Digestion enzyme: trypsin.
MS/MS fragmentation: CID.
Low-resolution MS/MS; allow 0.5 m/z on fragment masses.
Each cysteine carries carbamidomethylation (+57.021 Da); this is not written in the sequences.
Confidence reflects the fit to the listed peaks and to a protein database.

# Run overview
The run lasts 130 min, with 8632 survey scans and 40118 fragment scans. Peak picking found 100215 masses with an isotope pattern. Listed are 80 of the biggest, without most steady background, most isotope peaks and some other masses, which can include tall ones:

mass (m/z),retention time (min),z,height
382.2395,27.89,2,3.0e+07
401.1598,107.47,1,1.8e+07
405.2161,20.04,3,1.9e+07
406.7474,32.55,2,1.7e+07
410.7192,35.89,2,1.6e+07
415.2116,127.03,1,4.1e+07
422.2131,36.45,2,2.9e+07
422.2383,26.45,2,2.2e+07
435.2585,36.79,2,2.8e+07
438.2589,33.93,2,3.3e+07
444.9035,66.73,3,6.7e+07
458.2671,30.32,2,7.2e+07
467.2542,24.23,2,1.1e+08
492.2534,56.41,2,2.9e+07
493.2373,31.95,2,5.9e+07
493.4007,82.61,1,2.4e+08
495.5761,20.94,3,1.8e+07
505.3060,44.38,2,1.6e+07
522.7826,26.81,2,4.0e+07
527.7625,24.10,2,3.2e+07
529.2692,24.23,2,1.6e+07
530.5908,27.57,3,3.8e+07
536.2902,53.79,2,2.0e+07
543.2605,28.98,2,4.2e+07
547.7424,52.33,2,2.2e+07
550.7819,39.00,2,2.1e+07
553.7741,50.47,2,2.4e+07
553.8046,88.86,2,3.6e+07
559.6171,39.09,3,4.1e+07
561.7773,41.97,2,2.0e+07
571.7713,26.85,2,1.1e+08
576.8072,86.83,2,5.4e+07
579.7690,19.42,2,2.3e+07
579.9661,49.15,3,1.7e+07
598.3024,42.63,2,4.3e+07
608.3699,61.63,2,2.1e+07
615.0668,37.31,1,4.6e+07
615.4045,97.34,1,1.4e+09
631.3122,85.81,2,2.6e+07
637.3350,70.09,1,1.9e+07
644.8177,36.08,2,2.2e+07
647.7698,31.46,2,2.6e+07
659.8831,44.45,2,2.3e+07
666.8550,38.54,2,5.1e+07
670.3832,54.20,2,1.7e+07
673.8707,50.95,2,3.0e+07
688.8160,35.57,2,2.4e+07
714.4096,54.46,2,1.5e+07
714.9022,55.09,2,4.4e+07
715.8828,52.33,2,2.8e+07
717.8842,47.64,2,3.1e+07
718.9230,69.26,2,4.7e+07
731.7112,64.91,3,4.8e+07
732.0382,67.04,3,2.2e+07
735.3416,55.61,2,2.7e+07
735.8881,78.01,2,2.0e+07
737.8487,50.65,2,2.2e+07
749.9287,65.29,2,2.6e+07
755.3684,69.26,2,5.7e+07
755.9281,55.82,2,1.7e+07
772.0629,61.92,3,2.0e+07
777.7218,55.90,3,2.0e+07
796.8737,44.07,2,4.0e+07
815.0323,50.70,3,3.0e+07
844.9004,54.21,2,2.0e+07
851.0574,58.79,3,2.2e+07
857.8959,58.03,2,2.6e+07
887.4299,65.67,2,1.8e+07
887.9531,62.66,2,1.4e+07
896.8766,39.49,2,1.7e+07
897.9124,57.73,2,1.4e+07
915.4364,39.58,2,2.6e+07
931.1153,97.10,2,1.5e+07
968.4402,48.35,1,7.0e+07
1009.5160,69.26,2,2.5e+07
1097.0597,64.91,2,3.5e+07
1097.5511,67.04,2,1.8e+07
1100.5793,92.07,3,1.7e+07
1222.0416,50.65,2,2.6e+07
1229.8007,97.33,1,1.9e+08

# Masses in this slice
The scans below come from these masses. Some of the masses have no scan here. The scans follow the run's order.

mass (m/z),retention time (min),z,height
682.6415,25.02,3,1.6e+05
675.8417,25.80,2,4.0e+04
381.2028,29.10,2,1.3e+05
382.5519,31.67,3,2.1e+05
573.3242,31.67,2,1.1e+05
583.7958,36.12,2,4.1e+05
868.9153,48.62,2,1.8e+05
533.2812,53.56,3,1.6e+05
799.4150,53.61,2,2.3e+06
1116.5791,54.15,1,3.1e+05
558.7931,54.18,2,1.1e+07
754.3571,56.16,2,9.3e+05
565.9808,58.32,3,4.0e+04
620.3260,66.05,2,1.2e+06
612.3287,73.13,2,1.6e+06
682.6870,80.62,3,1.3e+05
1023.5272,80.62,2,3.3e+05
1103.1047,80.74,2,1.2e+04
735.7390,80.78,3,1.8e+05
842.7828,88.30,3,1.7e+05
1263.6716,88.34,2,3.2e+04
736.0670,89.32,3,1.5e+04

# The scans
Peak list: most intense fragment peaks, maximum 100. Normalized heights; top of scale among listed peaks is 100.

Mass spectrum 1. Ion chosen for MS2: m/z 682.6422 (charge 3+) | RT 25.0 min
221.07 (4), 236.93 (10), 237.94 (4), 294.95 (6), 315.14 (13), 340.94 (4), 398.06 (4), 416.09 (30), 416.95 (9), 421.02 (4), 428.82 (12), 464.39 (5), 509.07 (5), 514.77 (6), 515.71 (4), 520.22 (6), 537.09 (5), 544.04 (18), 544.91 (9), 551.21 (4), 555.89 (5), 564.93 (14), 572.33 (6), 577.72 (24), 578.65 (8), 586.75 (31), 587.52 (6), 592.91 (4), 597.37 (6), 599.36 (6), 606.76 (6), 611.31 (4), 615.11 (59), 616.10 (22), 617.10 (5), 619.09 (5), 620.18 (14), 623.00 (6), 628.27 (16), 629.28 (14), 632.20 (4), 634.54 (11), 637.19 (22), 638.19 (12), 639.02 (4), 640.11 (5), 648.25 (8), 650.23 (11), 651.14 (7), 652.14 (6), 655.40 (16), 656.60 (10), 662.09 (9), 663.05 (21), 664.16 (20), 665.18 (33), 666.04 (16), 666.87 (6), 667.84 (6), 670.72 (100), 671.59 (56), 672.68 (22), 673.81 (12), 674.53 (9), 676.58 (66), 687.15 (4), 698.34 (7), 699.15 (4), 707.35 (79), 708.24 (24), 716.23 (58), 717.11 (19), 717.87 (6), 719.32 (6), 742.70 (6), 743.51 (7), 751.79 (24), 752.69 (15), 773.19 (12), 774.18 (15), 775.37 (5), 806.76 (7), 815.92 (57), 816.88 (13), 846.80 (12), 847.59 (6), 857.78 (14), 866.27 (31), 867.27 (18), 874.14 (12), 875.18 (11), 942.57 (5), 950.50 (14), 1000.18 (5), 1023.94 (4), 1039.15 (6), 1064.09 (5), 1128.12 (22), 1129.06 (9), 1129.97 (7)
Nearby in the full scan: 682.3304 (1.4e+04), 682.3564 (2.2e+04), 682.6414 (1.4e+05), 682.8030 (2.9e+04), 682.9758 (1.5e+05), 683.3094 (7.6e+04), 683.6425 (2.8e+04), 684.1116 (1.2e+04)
Possible sequences:
* GGEHEM[+15.9949]EVDTATSAAQTPAK 0.90
Ion assignments: 315.14 = y3+; 398.06 = y4-H2O+; 416.09 = y4+; 416.95 = y4+ iso1; 544.04 = y5+; 551.21 = b10++; 577.72 = b11-H2O++; 586.75 = b11++; 615.11 = y6+; 616.10 = y6+ iso1; 628.27 = b12-H2O++; 637.19 = b12++; 676.58 = precursor-H2O+++; 707.35 = b14-H2O++; 716.23 = b14++; 751.79 = b15++; 773.19 = y8+; 815.92 = b16++; 866.27 = b17++; 874.14 = y9+; 950.50 = b19++; 1000.18 = b9+

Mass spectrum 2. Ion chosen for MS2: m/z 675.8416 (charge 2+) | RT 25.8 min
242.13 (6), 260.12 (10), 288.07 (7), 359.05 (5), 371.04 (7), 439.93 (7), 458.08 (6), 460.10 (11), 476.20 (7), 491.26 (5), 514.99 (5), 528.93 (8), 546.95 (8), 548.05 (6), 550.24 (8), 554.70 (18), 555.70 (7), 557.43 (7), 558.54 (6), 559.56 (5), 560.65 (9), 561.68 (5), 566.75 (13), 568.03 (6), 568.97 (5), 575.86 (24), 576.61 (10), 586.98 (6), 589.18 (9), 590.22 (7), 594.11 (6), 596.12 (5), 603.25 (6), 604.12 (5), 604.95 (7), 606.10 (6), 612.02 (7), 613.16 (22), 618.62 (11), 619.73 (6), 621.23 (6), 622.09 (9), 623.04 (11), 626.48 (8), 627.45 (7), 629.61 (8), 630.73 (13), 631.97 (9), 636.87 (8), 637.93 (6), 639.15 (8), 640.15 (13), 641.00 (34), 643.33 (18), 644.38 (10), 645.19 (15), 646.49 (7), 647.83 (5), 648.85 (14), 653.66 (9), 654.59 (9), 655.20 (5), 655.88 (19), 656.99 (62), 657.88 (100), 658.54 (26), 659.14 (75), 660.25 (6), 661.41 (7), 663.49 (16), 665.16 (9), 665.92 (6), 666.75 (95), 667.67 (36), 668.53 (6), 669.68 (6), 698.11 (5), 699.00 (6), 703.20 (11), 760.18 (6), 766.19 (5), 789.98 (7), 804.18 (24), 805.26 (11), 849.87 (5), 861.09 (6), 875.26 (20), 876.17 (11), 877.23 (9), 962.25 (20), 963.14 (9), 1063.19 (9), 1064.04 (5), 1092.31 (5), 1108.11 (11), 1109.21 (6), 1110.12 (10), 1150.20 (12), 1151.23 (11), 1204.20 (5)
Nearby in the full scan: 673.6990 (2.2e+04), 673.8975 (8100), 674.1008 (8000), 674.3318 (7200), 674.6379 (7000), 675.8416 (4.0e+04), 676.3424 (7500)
Possible sequences:
* AESTSATNETVLK 0.99
Ion assignments: 260.12 = y2+; 359.05 = y3+; 371.04 = b4-H2O+; 458.08 = b5-H2O+; 460.10 = y4+; 528.93 = b6-H2O+; 546.95 = b6+; 575.86 = y11++; 589.18 = y5+; 640.15 = y12++; 666.75 = precursor-H2O++; 703.20 = y6+; 804.18 = y7+; 805.26 = y7+ iso1; 875.26 = y8+; 876.17 = y8+ iso1; 962.25 = y9+; 963.14 = y9+ iso1

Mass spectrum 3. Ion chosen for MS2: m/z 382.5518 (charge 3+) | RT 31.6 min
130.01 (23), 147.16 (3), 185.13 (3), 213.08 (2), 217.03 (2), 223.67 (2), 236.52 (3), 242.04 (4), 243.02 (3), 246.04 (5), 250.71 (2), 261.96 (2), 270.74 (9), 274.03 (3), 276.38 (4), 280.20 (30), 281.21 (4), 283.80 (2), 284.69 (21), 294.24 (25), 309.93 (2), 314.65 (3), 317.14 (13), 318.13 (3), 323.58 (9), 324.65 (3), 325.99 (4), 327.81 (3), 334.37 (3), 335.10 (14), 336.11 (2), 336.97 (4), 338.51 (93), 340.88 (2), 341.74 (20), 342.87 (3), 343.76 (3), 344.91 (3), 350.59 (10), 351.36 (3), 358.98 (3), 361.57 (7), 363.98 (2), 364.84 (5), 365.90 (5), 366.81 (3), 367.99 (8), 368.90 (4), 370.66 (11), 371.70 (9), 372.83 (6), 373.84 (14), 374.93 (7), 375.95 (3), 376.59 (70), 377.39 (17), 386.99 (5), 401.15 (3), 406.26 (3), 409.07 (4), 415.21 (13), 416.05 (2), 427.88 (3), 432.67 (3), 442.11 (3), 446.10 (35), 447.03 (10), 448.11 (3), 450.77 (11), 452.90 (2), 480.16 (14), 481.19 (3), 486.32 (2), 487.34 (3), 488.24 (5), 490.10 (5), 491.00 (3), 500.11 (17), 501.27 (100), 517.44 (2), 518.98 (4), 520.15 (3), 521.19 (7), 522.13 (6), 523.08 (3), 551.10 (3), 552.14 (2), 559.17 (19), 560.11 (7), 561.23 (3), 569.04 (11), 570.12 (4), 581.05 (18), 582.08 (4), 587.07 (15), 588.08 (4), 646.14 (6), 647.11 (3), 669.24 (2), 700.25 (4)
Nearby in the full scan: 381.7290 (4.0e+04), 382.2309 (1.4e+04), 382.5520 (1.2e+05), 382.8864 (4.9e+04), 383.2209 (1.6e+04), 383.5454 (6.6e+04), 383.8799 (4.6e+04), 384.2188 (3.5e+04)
Possible sequences:
* KEELSLEAVK 0.99
Ion assignments: 130.01 = y1-NH3+ or b2++; 246.04 = y2+; 280.20 = y5++; 294.24 = b5++; 317.14 = y3+; 323.58 = y6++; 341.74 = b6-H2O++; 350.59 = b6++; 376.59 = precursor-H2O+++; 386.99 = b3+; 415.21 = b7++; 446.10 = y4+; 447.03 = y4+ iso1; 450.77 = b8++; 500.11 = b4+ or b9++; 559.17 = y5+; 560.11 = y5+ iso1; 587.07 = b5+; 588.08 = b5+ iso1; 700.25 = b6+

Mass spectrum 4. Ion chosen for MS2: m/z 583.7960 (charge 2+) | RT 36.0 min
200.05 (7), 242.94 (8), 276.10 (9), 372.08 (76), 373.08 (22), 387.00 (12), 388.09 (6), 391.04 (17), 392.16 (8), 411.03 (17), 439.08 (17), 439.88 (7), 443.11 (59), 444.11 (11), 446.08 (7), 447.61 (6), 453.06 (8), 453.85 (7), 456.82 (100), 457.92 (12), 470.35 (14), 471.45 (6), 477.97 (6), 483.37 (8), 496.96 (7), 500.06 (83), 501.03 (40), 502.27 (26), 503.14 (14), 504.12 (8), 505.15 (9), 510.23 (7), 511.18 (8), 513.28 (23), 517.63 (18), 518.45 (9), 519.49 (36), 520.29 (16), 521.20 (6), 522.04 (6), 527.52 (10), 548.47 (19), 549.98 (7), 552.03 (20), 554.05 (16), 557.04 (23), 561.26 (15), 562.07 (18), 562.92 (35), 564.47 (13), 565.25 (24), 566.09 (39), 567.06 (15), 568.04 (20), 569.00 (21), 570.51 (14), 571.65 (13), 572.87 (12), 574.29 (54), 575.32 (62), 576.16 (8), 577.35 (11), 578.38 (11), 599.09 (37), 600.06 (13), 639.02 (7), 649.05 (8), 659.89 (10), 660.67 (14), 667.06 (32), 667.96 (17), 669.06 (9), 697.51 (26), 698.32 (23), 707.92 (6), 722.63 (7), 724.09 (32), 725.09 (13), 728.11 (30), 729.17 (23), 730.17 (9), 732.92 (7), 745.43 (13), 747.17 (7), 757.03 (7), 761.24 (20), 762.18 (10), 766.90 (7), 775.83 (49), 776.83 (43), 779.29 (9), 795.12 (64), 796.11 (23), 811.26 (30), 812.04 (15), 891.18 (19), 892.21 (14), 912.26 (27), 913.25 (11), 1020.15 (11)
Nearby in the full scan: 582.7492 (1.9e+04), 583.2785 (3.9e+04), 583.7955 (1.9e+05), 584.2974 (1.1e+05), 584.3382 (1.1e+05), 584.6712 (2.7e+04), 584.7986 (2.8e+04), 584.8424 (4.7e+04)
Possible sequences:
* AGFYEVGAPQK 0.99
Ion assignments: 372.08 = y3+; 373.08 = y3+ iso1; 411.03 = a4+; 439.08 = b4+; 443.11 = y4+; 444.11 = y4+ iso1; 446.08 = y8++; 500.06 = y5+; 519.49 = y9++; 549.98 = b5-H2O+; 568.04 = b5+; 599.09 = y6+; 600.06 = y6+ iso1; 639.02 = a6+; 649.05 = b6-H2O+; 667.06 = b6+; 667.96 = b6+ iso1; 724.09 = b7+; 725.09 = b7+ iso1; 728.11 = y7+; 795.12 = b8+; 796.11 = b8+ iso1; 891.18 = y8+

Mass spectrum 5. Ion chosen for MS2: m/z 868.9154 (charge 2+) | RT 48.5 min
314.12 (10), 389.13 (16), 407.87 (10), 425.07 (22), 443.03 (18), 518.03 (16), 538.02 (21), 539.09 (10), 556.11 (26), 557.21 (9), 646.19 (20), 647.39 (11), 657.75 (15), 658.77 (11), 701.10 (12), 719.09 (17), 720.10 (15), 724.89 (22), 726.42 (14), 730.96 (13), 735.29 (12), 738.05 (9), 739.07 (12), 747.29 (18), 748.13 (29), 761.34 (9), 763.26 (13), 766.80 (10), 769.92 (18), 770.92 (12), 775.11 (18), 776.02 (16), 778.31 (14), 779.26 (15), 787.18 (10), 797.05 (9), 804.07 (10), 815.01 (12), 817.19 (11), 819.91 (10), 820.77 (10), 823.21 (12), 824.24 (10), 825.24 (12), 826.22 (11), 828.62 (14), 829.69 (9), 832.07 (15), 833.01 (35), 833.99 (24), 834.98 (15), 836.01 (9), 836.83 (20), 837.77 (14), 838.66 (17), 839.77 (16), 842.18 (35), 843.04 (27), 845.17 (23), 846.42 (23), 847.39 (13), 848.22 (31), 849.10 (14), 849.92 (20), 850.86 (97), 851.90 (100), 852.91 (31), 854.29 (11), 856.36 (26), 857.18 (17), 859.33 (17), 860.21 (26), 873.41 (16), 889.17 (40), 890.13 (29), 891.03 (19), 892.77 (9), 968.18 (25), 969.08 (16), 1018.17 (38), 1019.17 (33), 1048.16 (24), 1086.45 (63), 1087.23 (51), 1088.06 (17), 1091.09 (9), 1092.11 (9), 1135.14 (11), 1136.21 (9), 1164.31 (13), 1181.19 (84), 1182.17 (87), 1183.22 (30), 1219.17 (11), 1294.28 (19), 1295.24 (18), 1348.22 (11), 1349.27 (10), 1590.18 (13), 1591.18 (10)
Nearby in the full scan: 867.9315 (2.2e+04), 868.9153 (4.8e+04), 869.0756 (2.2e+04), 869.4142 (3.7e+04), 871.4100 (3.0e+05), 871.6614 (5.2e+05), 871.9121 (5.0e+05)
Possible sequences:
* EIAEIYENEQELEK 0.99
Ion assignments: 389.13 = y3+; 425.07 = b4-H2O+; 443.03 = b4+; 518.03 = y4+; 538.02 = b5-H2O+; 539.09 = b5-H2O+ iso1; 556.11 = b5+; 557.21 = b5+ iso1; 646.19 = y5+; 701.10 = b6-H2O+; 719.09 = b6+; 775.11 = y6+; 848.22 = b7+; 849.10 = b7+ iso1; 889.17 = y7+; 890.13 = y7+ iso1; 1018.17 = y8+; 1164.31 = y9-NH3+; 1181.19 = y9+; 1294.28 = y10+; 1295.24 = y10+ iso1

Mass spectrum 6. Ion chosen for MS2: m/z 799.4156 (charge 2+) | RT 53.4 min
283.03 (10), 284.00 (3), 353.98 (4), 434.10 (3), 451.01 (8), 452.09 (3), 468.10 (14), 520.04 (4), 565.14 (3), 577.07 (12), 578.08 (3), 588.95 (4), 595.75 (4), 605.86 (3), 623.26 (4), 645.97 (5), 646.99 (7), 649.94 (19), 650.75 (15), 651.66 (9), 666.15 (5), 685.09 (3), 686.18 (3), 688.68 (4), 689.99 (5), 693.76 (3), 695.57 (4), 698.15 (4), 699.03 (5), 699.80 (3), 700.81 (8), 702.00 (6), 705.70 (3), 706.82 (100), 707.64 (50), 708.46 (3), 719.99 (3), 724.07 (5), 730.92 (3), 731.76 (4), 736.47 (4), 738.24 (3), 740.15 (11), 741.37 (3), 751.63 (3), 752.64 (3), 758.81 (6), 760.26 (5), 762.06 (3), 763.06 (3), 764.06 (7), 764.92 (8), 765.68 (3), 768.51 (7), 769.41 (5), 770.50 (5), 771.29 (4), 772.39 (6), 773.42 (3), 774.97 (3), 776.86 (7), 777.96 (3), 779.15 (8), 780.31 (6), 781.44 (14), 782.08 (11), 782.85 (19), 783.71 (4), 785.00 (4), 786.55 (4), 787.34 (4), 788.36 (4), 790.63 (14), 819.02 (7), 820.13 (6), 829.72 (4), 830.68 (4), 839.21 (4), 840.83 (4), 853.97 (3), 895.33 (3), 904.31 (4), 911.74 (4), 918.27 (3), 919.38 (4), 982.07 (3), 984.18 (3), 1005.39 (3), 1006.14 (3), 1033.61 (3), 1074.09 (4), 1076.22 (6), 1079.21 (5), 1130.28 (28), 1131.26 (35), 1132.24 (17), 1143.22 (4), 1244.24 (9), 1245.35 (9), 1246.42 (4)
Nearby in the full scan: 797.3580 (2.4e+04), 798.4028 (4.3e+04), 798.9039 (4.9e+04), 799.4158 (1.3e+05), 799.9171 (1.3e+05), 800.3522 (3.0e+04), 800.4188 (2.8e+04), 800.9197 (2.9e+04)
Possible sequences:
* ANPANPTIELGPEFK 0.99
Ion assignments: 283.03 = b3+; 353.98 = b4+; 451.01 = b5-NH3+; 452.09 = b5-NH3+ iso1; 468.10 = b5+; 520.04 = y4+; 565.14 = b6+; 577.07 = y5+; 578.08 = y5+ iso1; 666.15 = b7+; 706.82 = y13++; 779.15 = b8+; 1130.28 = y10+; 1244.24 = y11+

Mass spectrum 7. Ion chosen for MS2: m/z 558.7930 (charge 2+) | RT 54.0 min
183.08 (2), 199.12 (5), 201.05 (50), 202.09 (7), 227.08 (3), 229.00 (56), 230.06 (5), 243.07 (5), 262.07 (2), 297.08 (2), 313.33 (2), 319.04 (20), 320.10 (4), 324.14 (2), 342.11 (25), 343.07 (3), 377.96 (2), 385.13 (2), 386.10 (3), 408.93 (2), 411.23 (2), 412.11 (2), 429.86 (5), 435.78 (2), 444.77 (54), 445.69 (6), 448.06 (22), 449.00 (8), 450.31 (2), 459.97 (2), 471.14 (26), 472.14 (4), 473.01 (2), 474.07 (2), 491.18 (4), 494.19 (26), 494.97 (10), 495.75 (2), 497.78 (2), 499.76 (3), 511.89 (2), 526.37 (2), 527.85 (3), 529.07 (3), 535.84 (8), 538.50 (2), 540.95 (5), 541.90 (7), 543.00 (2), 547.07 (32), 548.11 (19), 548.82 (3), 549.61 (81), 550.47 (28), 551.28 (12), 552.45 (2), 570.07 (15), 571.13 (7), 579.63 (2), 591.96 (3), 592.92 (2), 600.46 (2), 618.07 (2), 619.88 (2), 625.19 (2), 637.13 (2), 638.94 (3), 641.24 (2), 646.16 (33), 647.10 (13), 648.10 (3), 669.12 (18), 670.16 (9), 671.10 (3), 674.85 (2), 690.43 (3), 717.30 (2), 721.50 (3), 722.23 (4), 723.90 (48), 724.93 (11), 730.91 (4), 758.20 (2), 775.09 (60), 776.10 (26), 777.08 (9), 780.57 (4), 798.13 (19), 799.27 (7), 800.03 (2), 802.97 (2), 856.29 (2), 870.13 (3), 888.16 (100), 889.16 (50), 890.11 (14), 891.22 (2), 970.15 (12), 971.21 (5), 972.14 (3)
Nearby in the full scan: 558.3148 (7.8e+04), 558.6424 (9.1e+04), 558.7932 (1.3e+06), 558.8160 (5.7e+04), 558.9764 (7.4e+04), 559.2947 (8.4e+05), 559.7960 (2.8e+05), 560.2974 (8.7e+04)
Possible sequences:
* DIIEVVEGDK 0.99
Ion assignments: 201.05 = a2+; 229.00 = b2+; 262.07 = y2+; 319.04 = y3+; 342.11 = b3+; 444.77 = y8++; 448.06 = y4+; 449.00 = y4+ iso1; 471.14 = b4+; 472.14 = b4+ iso1; 547.07 = y5+; 549.61 = precursor-H2O++; 570.07 = b5+; 571.13 = b5+ iso1; 646.16 = y6+; 647.10 = y6+ iso1; 669.12 = b6+; 670.16 = b6+ iso1; 775.09 = y7+; 776.10 = y7+ iso1; 798.13 = b7+; 799.27 = b7+ iso1; 888.16 = y8+; 889.16 = y8+ iso1; 970.15 = b9+; 971.21 = b9+ iso1

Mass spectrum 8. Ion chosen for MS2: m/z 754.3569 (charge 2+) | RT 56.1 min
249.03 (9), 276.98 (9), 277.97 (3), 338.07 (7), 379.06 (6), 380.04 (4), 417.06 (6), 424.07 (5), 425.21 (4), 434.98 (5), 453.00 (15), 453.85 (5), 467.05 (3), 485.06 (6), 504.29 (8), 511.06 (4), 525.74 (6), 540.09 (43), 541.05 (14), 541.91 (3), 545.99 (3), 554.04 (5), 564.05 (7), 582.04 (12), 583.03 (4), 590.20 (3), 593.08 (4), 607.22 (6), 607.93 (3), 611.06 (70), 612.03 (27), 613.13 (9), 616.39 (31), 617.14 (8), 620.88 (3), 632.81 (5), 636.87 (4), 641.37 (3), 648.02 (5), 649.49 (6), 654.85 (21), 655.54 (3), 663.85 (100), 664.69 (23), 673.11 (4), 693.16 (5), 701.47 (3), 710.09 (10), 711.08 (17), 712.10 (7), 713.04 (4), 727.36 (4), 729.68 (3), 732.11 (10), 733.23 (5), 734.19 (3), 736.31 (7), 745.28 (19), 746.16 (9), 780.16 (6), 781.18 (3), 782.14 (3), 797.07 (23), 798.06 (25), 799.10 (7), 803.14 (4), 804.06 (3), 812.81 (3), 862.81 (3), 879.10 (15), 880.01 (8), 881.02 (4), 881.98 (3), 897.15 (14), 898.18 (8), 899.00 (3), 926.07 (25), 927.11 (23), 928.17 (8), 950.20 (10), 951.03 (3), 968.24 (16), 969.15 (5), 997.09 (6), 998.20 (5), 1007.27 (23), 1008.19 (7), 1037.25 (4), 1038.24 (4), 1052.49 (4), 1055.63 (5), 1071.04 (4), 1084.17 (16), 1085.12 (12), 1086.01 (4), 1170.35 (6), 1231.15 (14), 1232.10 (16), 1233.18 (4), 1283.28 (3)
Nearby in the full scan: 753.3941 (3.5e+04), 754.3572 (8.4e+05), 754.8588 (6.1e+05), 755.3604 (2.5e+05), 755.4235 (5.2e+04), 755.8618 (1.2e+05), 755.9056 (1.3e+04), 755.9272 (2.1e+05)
Possible sequences:
* YLFSAESVASDRY 0.99
Ion assignments: 249.03 = a2+; 276.98 = b2+; 338.07 = y2+; 424.07 = b3+; 434.98 = y3-H2O+; 453.00 = y3+; 453.85 = y3+ iso1; 511.06 = b4+; 540.09 = y4+; 541.05 = y4+ iso1; 554.04 = a5+; 564.05 = b5-H2O+; 582.04 = b5+; 583.03 = b5+ iso1; 593.08 = y5-H2O+; 611.06 = y5+; 612.03 = y5+ iso1; 616.39 = y11++; 663.85 = b12++ or y12-H2O++; 710.09 = y6+; 711.08 = b6+; 712.10 = b6+ iso1; 745.28 = precursor-H2O++; 797.07 = y7+; 798.06 = b7+; 799.10 = b7+ iso1; 879.10 = b8-H2O+; 880.01 = b8-H2O+ iso1; 897.15 = b8+; 898.18 = b8+ iso1; 926.07 = y8+; 950.20 = b9-H2O+; 951.03 = b9-H2O+ iso1; 968.24 = b9+; 969.15 = b9+ iso1; 1037.25 = b10-H2O+; 1084.17 = y10+; 1085.12 = y10+ iso1; 1170.35 = b11+

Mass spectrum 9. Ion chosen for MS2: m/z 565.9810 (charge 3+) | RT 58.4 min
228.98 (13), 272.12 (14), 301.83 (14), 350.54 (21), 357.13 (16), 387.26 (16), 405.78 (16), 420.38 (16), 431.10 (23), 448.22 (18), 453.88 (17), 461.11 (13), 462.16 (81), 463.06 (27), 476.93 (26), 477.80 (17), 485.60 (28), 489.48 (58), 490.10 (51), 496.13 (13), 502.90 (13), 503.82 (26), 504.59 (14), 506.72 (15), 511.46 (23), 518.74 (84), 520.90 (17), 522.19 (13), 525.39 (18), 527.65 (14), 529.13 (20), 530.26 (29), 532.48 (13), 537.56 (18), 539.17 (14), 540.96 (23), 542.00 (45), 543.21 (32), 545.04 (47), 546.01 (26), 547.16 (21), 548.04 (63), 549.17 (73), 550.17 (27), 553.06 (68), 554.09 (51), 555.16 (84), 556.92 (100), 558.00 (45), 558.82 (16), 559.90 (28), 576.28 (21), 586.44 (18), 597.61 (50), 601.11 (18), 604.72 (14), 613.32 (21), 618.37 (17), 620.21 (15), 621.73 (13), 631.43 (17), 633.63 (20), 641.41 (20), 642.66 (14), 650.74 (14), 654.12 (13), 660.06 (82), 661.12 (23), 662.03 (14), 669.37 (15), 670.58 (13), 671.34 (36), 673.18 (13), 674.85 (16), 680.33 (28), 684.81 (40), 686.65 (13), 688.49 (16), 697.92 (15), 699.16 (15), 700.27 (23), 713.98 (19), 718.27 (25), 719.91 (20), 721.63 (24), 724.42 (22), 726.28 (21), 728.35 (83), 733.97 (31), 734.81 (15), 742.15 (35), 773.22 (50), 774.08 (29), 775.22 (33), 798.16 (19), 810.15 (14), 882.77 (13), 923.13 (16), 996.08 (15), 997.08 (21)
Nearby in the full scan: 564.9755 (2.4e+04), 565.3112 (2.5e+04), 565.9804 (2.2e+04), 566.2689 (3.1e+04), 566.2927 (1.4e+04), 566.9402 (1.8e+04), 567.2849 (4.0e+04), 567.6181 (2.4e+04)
Possible sequences:
* DLKPENLLLDGGGNLK 0.99
Ion assignments: 228.98 = b2+; 387.26 = y8++; 431.10 = y4+; 462.16 = b8++; 490.10 = y14+++; 518.74 = b9++; 545.04 = y6+; 556.92 = y11++; 576.28 = b10++; 604.72 = b11++; 621.73 = y12++; 660.06 = y7+; 661.12 = y7+ iso1; 733.97 = y14++; 773.22 = y8+; 774.08 = y8+ iso1; 775.22 = b15++; 810.15 = b7+

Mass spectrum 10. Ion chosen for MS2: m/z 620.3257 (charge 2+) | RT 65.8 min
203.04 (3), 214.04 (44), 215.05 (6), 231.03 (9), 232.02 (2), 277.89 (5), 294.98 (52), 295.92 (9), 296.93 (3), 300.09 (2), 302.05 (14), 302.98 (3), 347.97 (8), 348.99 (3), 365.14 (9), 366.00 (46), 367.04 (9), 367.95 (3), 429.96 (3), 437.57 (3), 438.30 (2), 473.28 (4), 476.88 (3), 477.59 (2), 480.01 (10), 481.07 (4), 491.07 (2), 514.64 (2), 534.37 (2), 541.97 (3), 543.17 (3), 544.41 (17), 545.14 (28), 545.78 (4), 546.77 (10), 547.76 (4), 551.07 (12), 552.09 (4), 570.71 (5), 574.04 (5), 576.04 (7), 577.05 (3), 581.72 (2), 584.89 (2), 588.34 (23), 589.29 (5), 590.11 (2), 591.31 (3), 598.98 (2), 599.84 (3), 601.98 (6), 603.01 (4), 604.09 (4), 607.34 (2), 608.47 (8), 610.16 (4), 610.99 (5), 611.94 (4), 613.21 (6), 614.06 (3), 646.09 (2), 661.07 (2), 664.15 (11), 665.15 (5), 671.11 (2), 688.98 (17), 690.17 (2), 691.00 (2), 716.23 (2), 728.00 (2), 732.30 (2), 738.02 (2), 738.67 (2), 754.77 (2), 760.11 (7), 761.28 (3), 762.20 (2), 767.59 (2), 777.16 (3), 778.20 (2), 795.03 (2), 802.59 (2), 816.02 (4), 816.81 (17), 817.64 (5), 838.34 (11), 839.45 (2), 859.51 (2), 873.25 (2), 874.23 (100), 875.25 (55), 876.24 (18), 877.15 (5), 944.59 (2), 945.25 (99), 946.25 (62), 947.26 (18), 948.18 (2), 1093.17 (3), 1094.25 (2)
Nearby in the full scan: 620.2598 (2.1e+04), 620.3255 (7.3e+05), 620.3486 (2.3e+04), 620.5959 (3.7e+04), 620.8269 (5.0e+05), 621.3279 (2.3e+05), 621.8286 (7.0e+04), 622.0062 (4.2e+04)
Possible sequences:
* FM[+15.9949]APILADFAK 0.99
Ion assignments: 294.98 = b2+; 347.97 = b3-H2O+ or y3-NH3+; 365.14 = y3+; 366.00 = b3+; 367.04 = b3+ iso1; 480.01 = y4+; 481.07 = y4+ iso1; 546.77 = y10++; 551.07 = y5+; 552.09 = y5+ iso1; 576.04 = b5+; 577.05 = b5+ iso1; 664.15 = y6+; 665.15 = y6+ iso1; 688.98 = b6+; 690.17 = b6+ iso1; 777.16 = y7+; 874.23 = y8+; 945.25 = y9+; 946.25 = y9+ iso1

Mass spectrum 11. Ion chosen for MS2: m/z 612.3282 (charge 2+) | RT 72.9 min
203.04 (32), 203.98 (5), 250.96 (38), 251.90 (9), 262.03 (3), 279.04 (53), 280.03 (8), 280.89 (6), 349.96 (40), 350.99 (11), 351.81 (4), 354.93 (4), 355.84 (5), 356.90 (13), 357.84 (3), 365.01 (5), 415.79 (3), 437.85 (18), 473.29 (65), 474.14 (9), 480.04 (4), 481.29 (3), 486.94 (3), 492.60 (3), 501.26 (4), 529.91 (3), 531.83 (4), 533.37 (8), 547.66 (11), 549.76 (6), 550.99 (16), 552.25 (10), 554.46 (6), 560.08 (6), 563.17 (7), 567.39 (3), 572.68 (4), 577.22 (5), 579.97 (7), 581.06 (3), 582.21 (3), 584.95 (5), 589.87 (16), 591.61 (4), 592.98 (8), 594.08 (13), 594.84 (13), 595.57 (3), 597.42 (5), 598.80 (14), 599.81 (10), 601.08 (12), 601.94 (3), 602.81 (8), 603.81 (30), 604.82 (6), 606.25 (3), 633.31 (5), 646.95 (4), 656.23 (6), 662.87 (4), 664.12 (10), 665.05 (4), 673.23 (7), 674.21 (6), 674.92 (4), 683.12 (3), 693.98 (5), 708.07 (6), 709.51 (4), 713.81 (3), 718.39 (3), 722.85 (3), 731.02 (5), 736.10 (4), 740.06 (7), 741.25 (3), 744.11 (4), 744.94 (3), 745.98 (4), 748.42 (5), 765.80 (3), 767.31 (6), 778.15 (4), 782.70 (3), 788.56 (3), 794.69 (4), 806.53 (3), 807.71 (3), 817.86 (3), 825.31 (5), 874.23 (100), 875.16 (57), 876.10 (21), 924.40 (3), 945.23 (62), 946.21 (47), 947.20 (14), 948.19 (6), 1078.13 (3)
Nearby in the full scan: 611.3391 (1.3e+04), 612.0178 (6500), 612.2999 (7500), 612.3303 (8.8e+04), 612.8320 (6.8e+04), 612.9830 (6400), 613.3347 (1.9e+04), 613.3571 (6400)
Against scan 10, the neutral mass is about 15.99 Da lighter. Recurring here: that scan's y3+, y4+, y5+, y6+, y8+ and y9+. Shifted by that mass: that scan's b2+ to 279.04, b3+ to 349.96, b5+ to 560.08, b6+ to 673.23.
Possible sequences:
* FMAPILADFAK 0.98
Ion assignments: 250.96 = a2+; 279.04 = b2+; 349.96 = b3+; 350.99 = b3+ iso1; 365.01 = y3+; 437.85 = y8++; 473.29 = y9++; 480.04 = y4+; 550.99 = y5+; 560.08 = b5+; 664.12 = y6+; 665.05 = y6+ iso1; 673.23 = b6+; 744.11 = b7+; 874.23 = y8+; 875.16 = y8+ iso1; 945.23 = y9+; 946.21 = y9+ iso1

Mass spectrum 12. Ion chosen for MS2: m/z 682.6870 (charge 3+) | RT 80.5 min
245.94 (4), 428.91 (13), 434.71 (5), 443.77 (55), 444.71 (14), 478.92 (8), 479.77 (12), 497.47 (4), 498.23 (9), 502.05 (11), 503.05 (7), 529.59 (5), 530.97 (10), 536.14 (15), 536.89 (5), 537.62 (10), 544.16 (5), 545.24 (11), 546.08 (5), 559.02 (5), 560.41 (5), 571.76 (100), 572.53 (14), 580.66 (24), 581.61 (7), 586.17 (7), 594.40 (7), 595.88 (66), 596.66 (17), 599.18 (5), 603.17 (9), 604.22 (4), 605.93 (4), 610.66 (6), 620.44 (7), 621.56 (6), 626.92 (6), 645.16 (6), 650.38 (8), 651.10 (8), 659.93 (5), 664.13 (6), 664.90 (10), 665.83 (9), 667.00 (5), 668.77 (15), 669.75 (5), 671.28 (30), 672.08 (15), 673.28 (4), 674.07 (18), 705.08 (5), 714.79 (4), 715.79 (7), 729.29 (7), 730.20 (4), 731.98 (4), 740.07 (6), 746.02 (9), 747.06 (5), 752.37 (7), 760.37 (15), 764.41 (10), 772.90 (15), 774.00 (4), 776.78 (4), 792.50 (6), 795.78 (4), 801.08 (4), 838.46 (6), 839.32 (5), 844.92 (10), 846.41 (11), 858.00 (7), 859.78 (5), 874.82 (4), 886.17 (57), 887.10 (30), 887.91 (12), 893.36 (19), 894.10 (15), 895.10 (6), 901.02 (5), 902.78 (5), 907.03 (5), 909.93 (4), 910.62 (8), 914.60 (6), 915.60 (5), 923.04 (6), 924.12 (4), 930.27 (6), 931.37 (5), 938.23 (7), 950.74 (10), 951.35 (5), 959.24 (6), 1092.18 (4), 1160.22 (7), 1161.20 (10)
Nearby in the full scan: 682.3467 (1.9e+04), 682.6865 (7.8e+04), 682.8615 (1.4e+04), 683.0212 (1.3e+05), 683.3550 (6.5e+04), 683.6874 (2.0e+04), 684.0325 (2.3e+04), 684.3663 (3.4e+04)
Possible sequences:
* AFNLNWEITAPWTGAQVK 0.99
Ion assignments: 443.77 = y8++; 502.05 = y5+; 545.24 = b9++; 560.41 = b5+; 571.76 = b10-H2O++; 580.66 = b10++; 603.17 = y6+; 604.22 = y6+ iso1; 772.90 = b13++; 886.17 = y8+; 887.10 = y8+ iso1; 914.60 = y16++; 950.74 = b17++

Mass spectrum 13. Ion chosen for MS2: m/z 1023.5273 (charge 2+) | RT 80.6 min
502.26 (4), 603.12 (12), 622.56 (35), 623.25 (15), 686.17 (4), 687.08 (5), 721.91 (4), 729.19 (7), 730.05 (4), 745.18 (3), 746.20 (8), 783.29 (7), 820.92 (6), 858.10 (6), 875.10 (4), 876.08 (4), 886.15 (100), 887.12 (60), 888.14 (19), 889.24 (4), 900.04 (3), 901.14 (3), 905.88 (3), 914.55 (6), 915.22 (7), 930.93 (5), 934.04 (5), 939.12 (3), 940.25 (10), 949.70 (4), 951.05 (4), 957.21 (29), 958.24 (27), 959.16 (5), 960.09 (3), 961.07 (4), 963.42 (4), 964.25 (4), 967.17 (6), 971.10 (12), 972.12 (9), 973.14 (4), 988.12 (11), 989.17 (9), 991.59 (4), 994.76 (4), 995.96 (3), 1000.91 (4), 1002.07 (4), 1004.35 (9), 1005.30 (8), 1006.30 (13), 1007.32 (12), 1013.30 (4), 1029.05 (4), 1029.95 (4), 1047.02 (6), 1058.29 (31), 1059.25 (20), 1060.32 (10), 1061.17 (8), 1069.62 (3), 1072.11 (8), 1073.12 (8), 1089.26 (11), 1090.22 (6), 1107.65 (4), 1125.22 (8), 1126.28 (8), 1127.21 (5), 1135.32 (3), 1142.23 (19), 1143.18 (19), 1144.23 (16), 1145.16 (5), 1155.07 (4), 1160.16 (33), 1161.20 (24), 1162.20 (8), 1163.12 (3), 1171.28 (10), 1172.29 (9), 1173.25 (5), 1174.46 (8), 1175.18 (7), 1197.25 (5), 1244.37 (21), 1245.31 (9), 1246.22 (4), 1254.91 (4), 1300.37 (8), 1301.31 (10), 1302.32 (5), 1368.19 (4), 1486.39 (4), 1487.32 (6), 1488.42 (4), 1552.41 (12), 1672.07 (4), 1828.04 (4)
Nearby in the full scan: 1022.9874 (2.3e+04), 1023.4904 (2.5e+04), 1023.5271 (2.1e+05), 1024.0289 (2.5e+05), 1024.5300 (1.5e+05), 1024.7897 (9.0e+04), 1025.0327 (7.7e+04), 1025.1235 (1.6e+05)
Possible sequences:
* AFNLNWEITAPWTGAQVK 0.99
Ion assignments: 603.12 = y6+; 729.19 = b6-NH3+; 730.05 = b6-NH3+ iso1; 746.20 = b6+; 858.10 = b7-NH3+; 875.10 = b7+; 886.15 = y8+; 887.12 = y8+ iso1; 939.12 = y9-H2O+; 940.25 = y9-NH3+; 957.21 = y9+; 971.10 = b8-NH3+; 972.12 = b8-NH3+ iso1; 988.12 = b8+; 1058.29 = y10+; 1059.25 = y10+ iso1; 1072.11 = b9-NH3+; 1089.26 = b9+; 1090.22 = b9+ iso1; 1142.23 = b10-H2O+; 1160.16 = b10+; 1161.20 = b10+ iso1; 1171.28 = y11+; 1172.29 = y11+ iso1; 1300.37 = y12+; 1486.39 = y13+

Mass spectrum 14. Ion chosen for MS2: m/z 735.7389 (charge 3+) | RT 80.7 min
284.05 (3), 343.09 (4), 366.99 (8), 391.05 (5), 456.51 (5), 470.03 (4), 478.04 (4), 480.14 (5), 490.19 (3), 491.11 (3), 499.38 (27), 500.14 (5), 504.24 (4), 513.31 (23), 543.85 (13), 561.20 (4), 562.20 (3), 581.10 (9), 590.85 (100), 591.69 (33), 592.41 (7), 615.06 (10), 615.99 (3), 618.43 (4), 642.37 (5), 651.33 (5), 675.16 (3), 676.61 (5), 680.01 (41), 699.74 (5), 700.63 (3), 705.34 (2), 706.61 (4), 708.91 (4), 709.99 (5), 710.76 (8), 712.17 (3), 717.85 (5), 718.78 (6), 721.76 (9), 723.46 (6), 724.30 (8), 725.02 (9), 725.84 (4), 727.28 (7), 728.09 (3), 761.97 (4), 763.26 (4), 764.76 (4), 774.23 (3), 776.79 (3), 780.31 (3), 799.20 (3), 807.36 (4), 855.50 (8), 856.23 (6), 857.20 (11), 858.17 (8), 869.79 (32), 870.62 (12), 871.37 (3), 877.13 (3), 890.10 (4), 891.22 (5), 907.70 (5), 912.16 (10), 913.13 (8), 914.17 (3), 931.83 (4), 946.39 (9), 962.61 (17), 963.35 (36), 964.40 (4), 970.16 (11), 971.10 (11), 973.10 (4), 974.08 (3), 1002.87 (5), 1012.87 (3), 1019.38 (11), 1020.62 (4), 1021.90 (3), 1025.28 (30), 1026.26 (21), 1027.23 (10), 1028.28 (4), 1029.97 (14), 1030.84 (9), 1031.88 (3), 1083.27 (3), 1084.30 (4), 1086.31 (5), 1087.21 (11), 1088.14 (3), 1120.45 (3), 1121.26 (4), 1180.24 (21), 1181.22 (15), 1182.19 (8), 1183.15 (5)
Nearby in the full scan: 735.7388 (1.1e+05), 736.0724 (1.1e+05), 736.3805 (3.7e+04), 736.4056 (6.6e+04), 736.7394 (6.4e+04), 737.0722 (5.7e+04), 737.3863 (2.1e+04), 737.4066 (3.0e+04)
Possible sequences:
* NSLLLYHAIPIYESISMLK 0.98
Ion assignments: 391.05 = y3+; 478.04 = y4+; 513.31 = b9++; 912.16 = b8+; 946.39 = y16++; 970.16 = y8+; 1025.28 = b9+; 1026.26 = b9+ iso1; 1029.97 = b18++; 1083.27 = y9+; 1180.24 = y10+; 1181.22 = y10+ iso1

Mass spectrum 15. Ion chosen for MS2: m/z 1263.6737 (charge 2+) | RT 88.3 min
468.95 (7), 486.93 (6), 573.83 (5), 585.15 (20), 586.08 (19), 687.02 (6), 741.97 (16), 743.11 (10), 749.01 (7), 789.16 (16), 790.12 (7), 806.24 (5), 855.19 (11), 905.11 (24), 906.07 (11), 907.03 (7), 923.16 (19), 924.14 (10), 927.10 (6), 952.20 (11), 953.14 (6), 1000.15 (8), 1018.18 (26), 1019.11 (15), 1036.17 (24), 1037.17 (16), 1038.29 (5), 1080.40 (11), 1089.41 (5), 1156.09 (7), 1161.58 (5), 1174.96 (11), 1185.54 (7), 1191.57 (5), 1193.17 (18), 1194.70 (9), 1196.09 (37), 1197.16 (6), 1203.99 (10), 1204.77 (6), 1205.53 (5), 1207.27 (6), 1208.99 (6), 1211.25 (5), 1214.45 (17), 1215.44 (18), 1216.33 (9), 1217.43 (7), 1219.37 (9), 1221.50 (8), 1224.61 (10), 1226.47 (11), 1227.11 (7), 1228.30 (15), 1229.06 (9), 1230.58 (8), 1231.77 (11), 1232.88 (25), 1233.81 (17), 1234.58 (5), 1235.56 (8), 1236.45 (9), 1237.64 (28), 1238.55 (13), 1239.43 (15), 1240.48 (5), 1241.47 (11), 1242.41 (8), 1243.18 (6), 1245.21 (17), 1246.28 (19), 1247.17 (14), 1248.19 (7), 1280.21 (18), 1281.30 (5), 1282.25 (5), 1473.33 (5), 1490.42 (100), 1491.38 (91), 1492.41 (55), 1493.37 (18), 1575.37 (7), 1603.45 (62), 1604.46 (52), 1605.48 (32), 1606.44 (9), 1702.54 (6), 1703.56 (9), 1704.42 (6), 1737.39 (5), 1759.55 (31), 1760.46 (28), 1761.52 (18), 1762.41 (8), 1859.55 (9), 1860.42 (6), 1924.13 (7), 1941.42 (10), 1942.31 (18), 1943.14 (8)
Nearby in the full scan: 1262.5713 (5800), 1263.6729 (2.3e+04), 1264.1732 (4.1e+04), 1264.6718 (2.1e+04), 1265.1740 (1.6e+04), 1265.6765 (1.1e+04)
Possible sequences:
* YSVCSAVGVLPLSLQYGFPIVEK 0.99
Ion assignments: 585.15 = y5+; 749.01 = b7-H2O+; 789.16 = y7+; 790.12 = y7+ iso1; 905.11 = b9-H2O+; 906.07 = b9-H2O+ iso1; 923.16 = b9+; 924.14 = b9+ iso1; 952.20 = y8+; 953.14 = y8+ iso1; 1018.18 = b10-H2O+; 1019.11 = b10-H2O+ iso1; 1036.17 = b10+; 1037.17 = b10+ iso1; 1080.40 = y9+; 1193.17 = y10+; 1228.30 = b12-H2O+; 1246.28 = b12+; 1247.17 = b12+ iso1; 1280.21 = y11+; 1281.30 = y11+ iso1; 1473.33 = y13-NH3+; 1490.42 = y13+; 1491.38 = y13+ iso1; 1603.45 = y14+; 1604.46 = y14+ iso1; 1702.54 = y15+; 1759.55 = y16+; 1760.46 = y16+ iso1

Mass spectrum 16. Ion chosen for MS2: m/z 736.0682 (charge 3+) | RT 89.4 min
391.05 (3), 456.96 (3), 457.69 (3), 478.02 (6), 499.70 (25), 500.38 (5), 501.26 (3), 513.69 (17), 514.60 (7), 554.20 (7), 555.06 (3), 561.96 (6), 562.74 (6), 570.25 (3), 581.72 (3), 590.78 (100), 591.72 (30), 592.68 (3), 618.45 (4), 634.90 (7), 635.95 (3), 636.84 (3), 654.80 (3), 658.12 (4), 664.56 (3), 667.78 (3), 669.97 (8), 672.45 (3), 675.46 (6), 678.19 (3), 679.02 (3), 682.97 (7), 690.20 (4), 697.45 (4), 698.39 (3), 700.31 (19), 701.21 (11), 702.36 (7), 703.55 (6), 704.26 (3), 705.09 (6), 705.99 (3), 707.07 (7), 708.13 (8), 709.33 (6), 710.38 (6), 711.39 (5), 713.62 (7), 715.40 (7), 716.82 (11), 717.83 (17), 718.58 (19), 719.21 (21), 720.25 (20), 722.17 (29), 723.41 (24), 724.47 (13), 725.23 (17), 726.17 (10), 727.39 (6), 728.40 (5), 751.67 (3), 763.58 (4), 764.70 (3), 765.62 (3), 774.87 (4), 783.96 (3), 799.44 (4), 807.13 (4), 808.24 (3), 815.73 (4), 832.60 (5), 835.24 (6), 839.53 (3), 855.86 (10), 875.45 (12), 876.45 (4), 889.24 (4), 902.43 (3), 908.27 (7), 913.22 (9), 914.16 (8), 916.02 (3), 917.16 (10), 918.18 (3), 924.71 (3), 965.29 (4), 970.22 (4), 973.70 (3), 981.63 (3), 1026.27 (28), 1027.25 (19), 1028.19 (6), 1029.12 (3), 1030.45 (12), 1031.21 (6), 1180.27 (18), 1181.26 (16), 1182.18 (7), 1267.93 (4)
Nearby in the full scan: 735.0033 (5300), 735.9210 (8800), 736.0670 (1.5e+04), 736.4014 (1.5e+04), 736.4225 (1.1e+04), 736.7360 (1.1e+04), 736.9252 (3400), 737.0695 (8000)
Relative to scan 14, this peptide measures about 0.99 Da heavier. Recurring here: that scan's b9++, b18++, y3+, y4+, y8+ and y10+.
Possible sequences:
* N[+0.9840]SLLLYHAIPIYESISMLK 0.95
Ion assignments: 391.05 = y3+; 478.02 = y4+; 513.69 = b9++; 590.78 = y10++; 678.19 = y6+; 700.31 = b12++; 705.09 = b6+; 705.99 = b6+ iso1; 807.13 = y7+; 855.86 = b15-H2O++; 913.22 = b8+; 970.22 = y8+; 1026.27 = b9+; 1027.25 = b9+ iso1; 1030.45 = b18++; 1180.27 = y10+; 1181.26 = y10+ iso1

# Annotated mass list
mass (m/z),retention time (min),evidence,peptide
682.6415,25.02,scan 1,GGEHEM[+15.9949]EVDTATSAAQTPAK
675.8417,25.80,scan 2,AESTSATNETVLK
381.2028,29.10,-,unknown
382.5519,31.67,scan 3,KEELSLEAVK
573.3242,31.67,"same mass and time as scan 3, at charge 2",KEELSLEAVK
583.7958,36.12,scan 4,AGFYEVGAPQK
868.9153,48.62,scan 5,EIAEIYENEQELEK
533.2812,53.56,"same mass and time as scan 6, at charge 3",ANPANPTIELGPEFK
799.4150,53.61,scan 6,ANPANPTIELGPEFK
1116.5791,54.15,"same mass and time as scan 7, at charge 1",DIIEVVEGDK
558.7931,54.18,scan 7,DIIEVVEGDK
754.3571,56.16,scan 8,YLFSAESVASDRY
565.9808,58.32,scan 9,DLKPENLLLDGGGNLK
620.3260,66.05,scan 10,FM[+15.9949]APILADFAK
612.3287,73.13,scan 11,FMAPILADFAK
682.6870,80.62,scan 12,AFNLNWEITAPWTGAQVK
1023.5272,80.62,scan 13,AFNLNWEITAPWTGAQVK
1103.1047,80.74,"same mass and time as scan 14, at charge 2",NSLLLYHAIPIYESISMLK
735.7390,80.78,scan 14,NSLLLYHAIPIYESISMLK
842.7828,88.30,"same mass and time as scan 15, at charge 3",YSVCSAVGVLPLSLQYGFPIVEK
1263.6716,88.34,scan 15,YSVCSAVGVLPLSLQYGFPIVEK
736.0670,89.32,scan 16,N[+0.9840]SLLLYHAIPIYESISMLK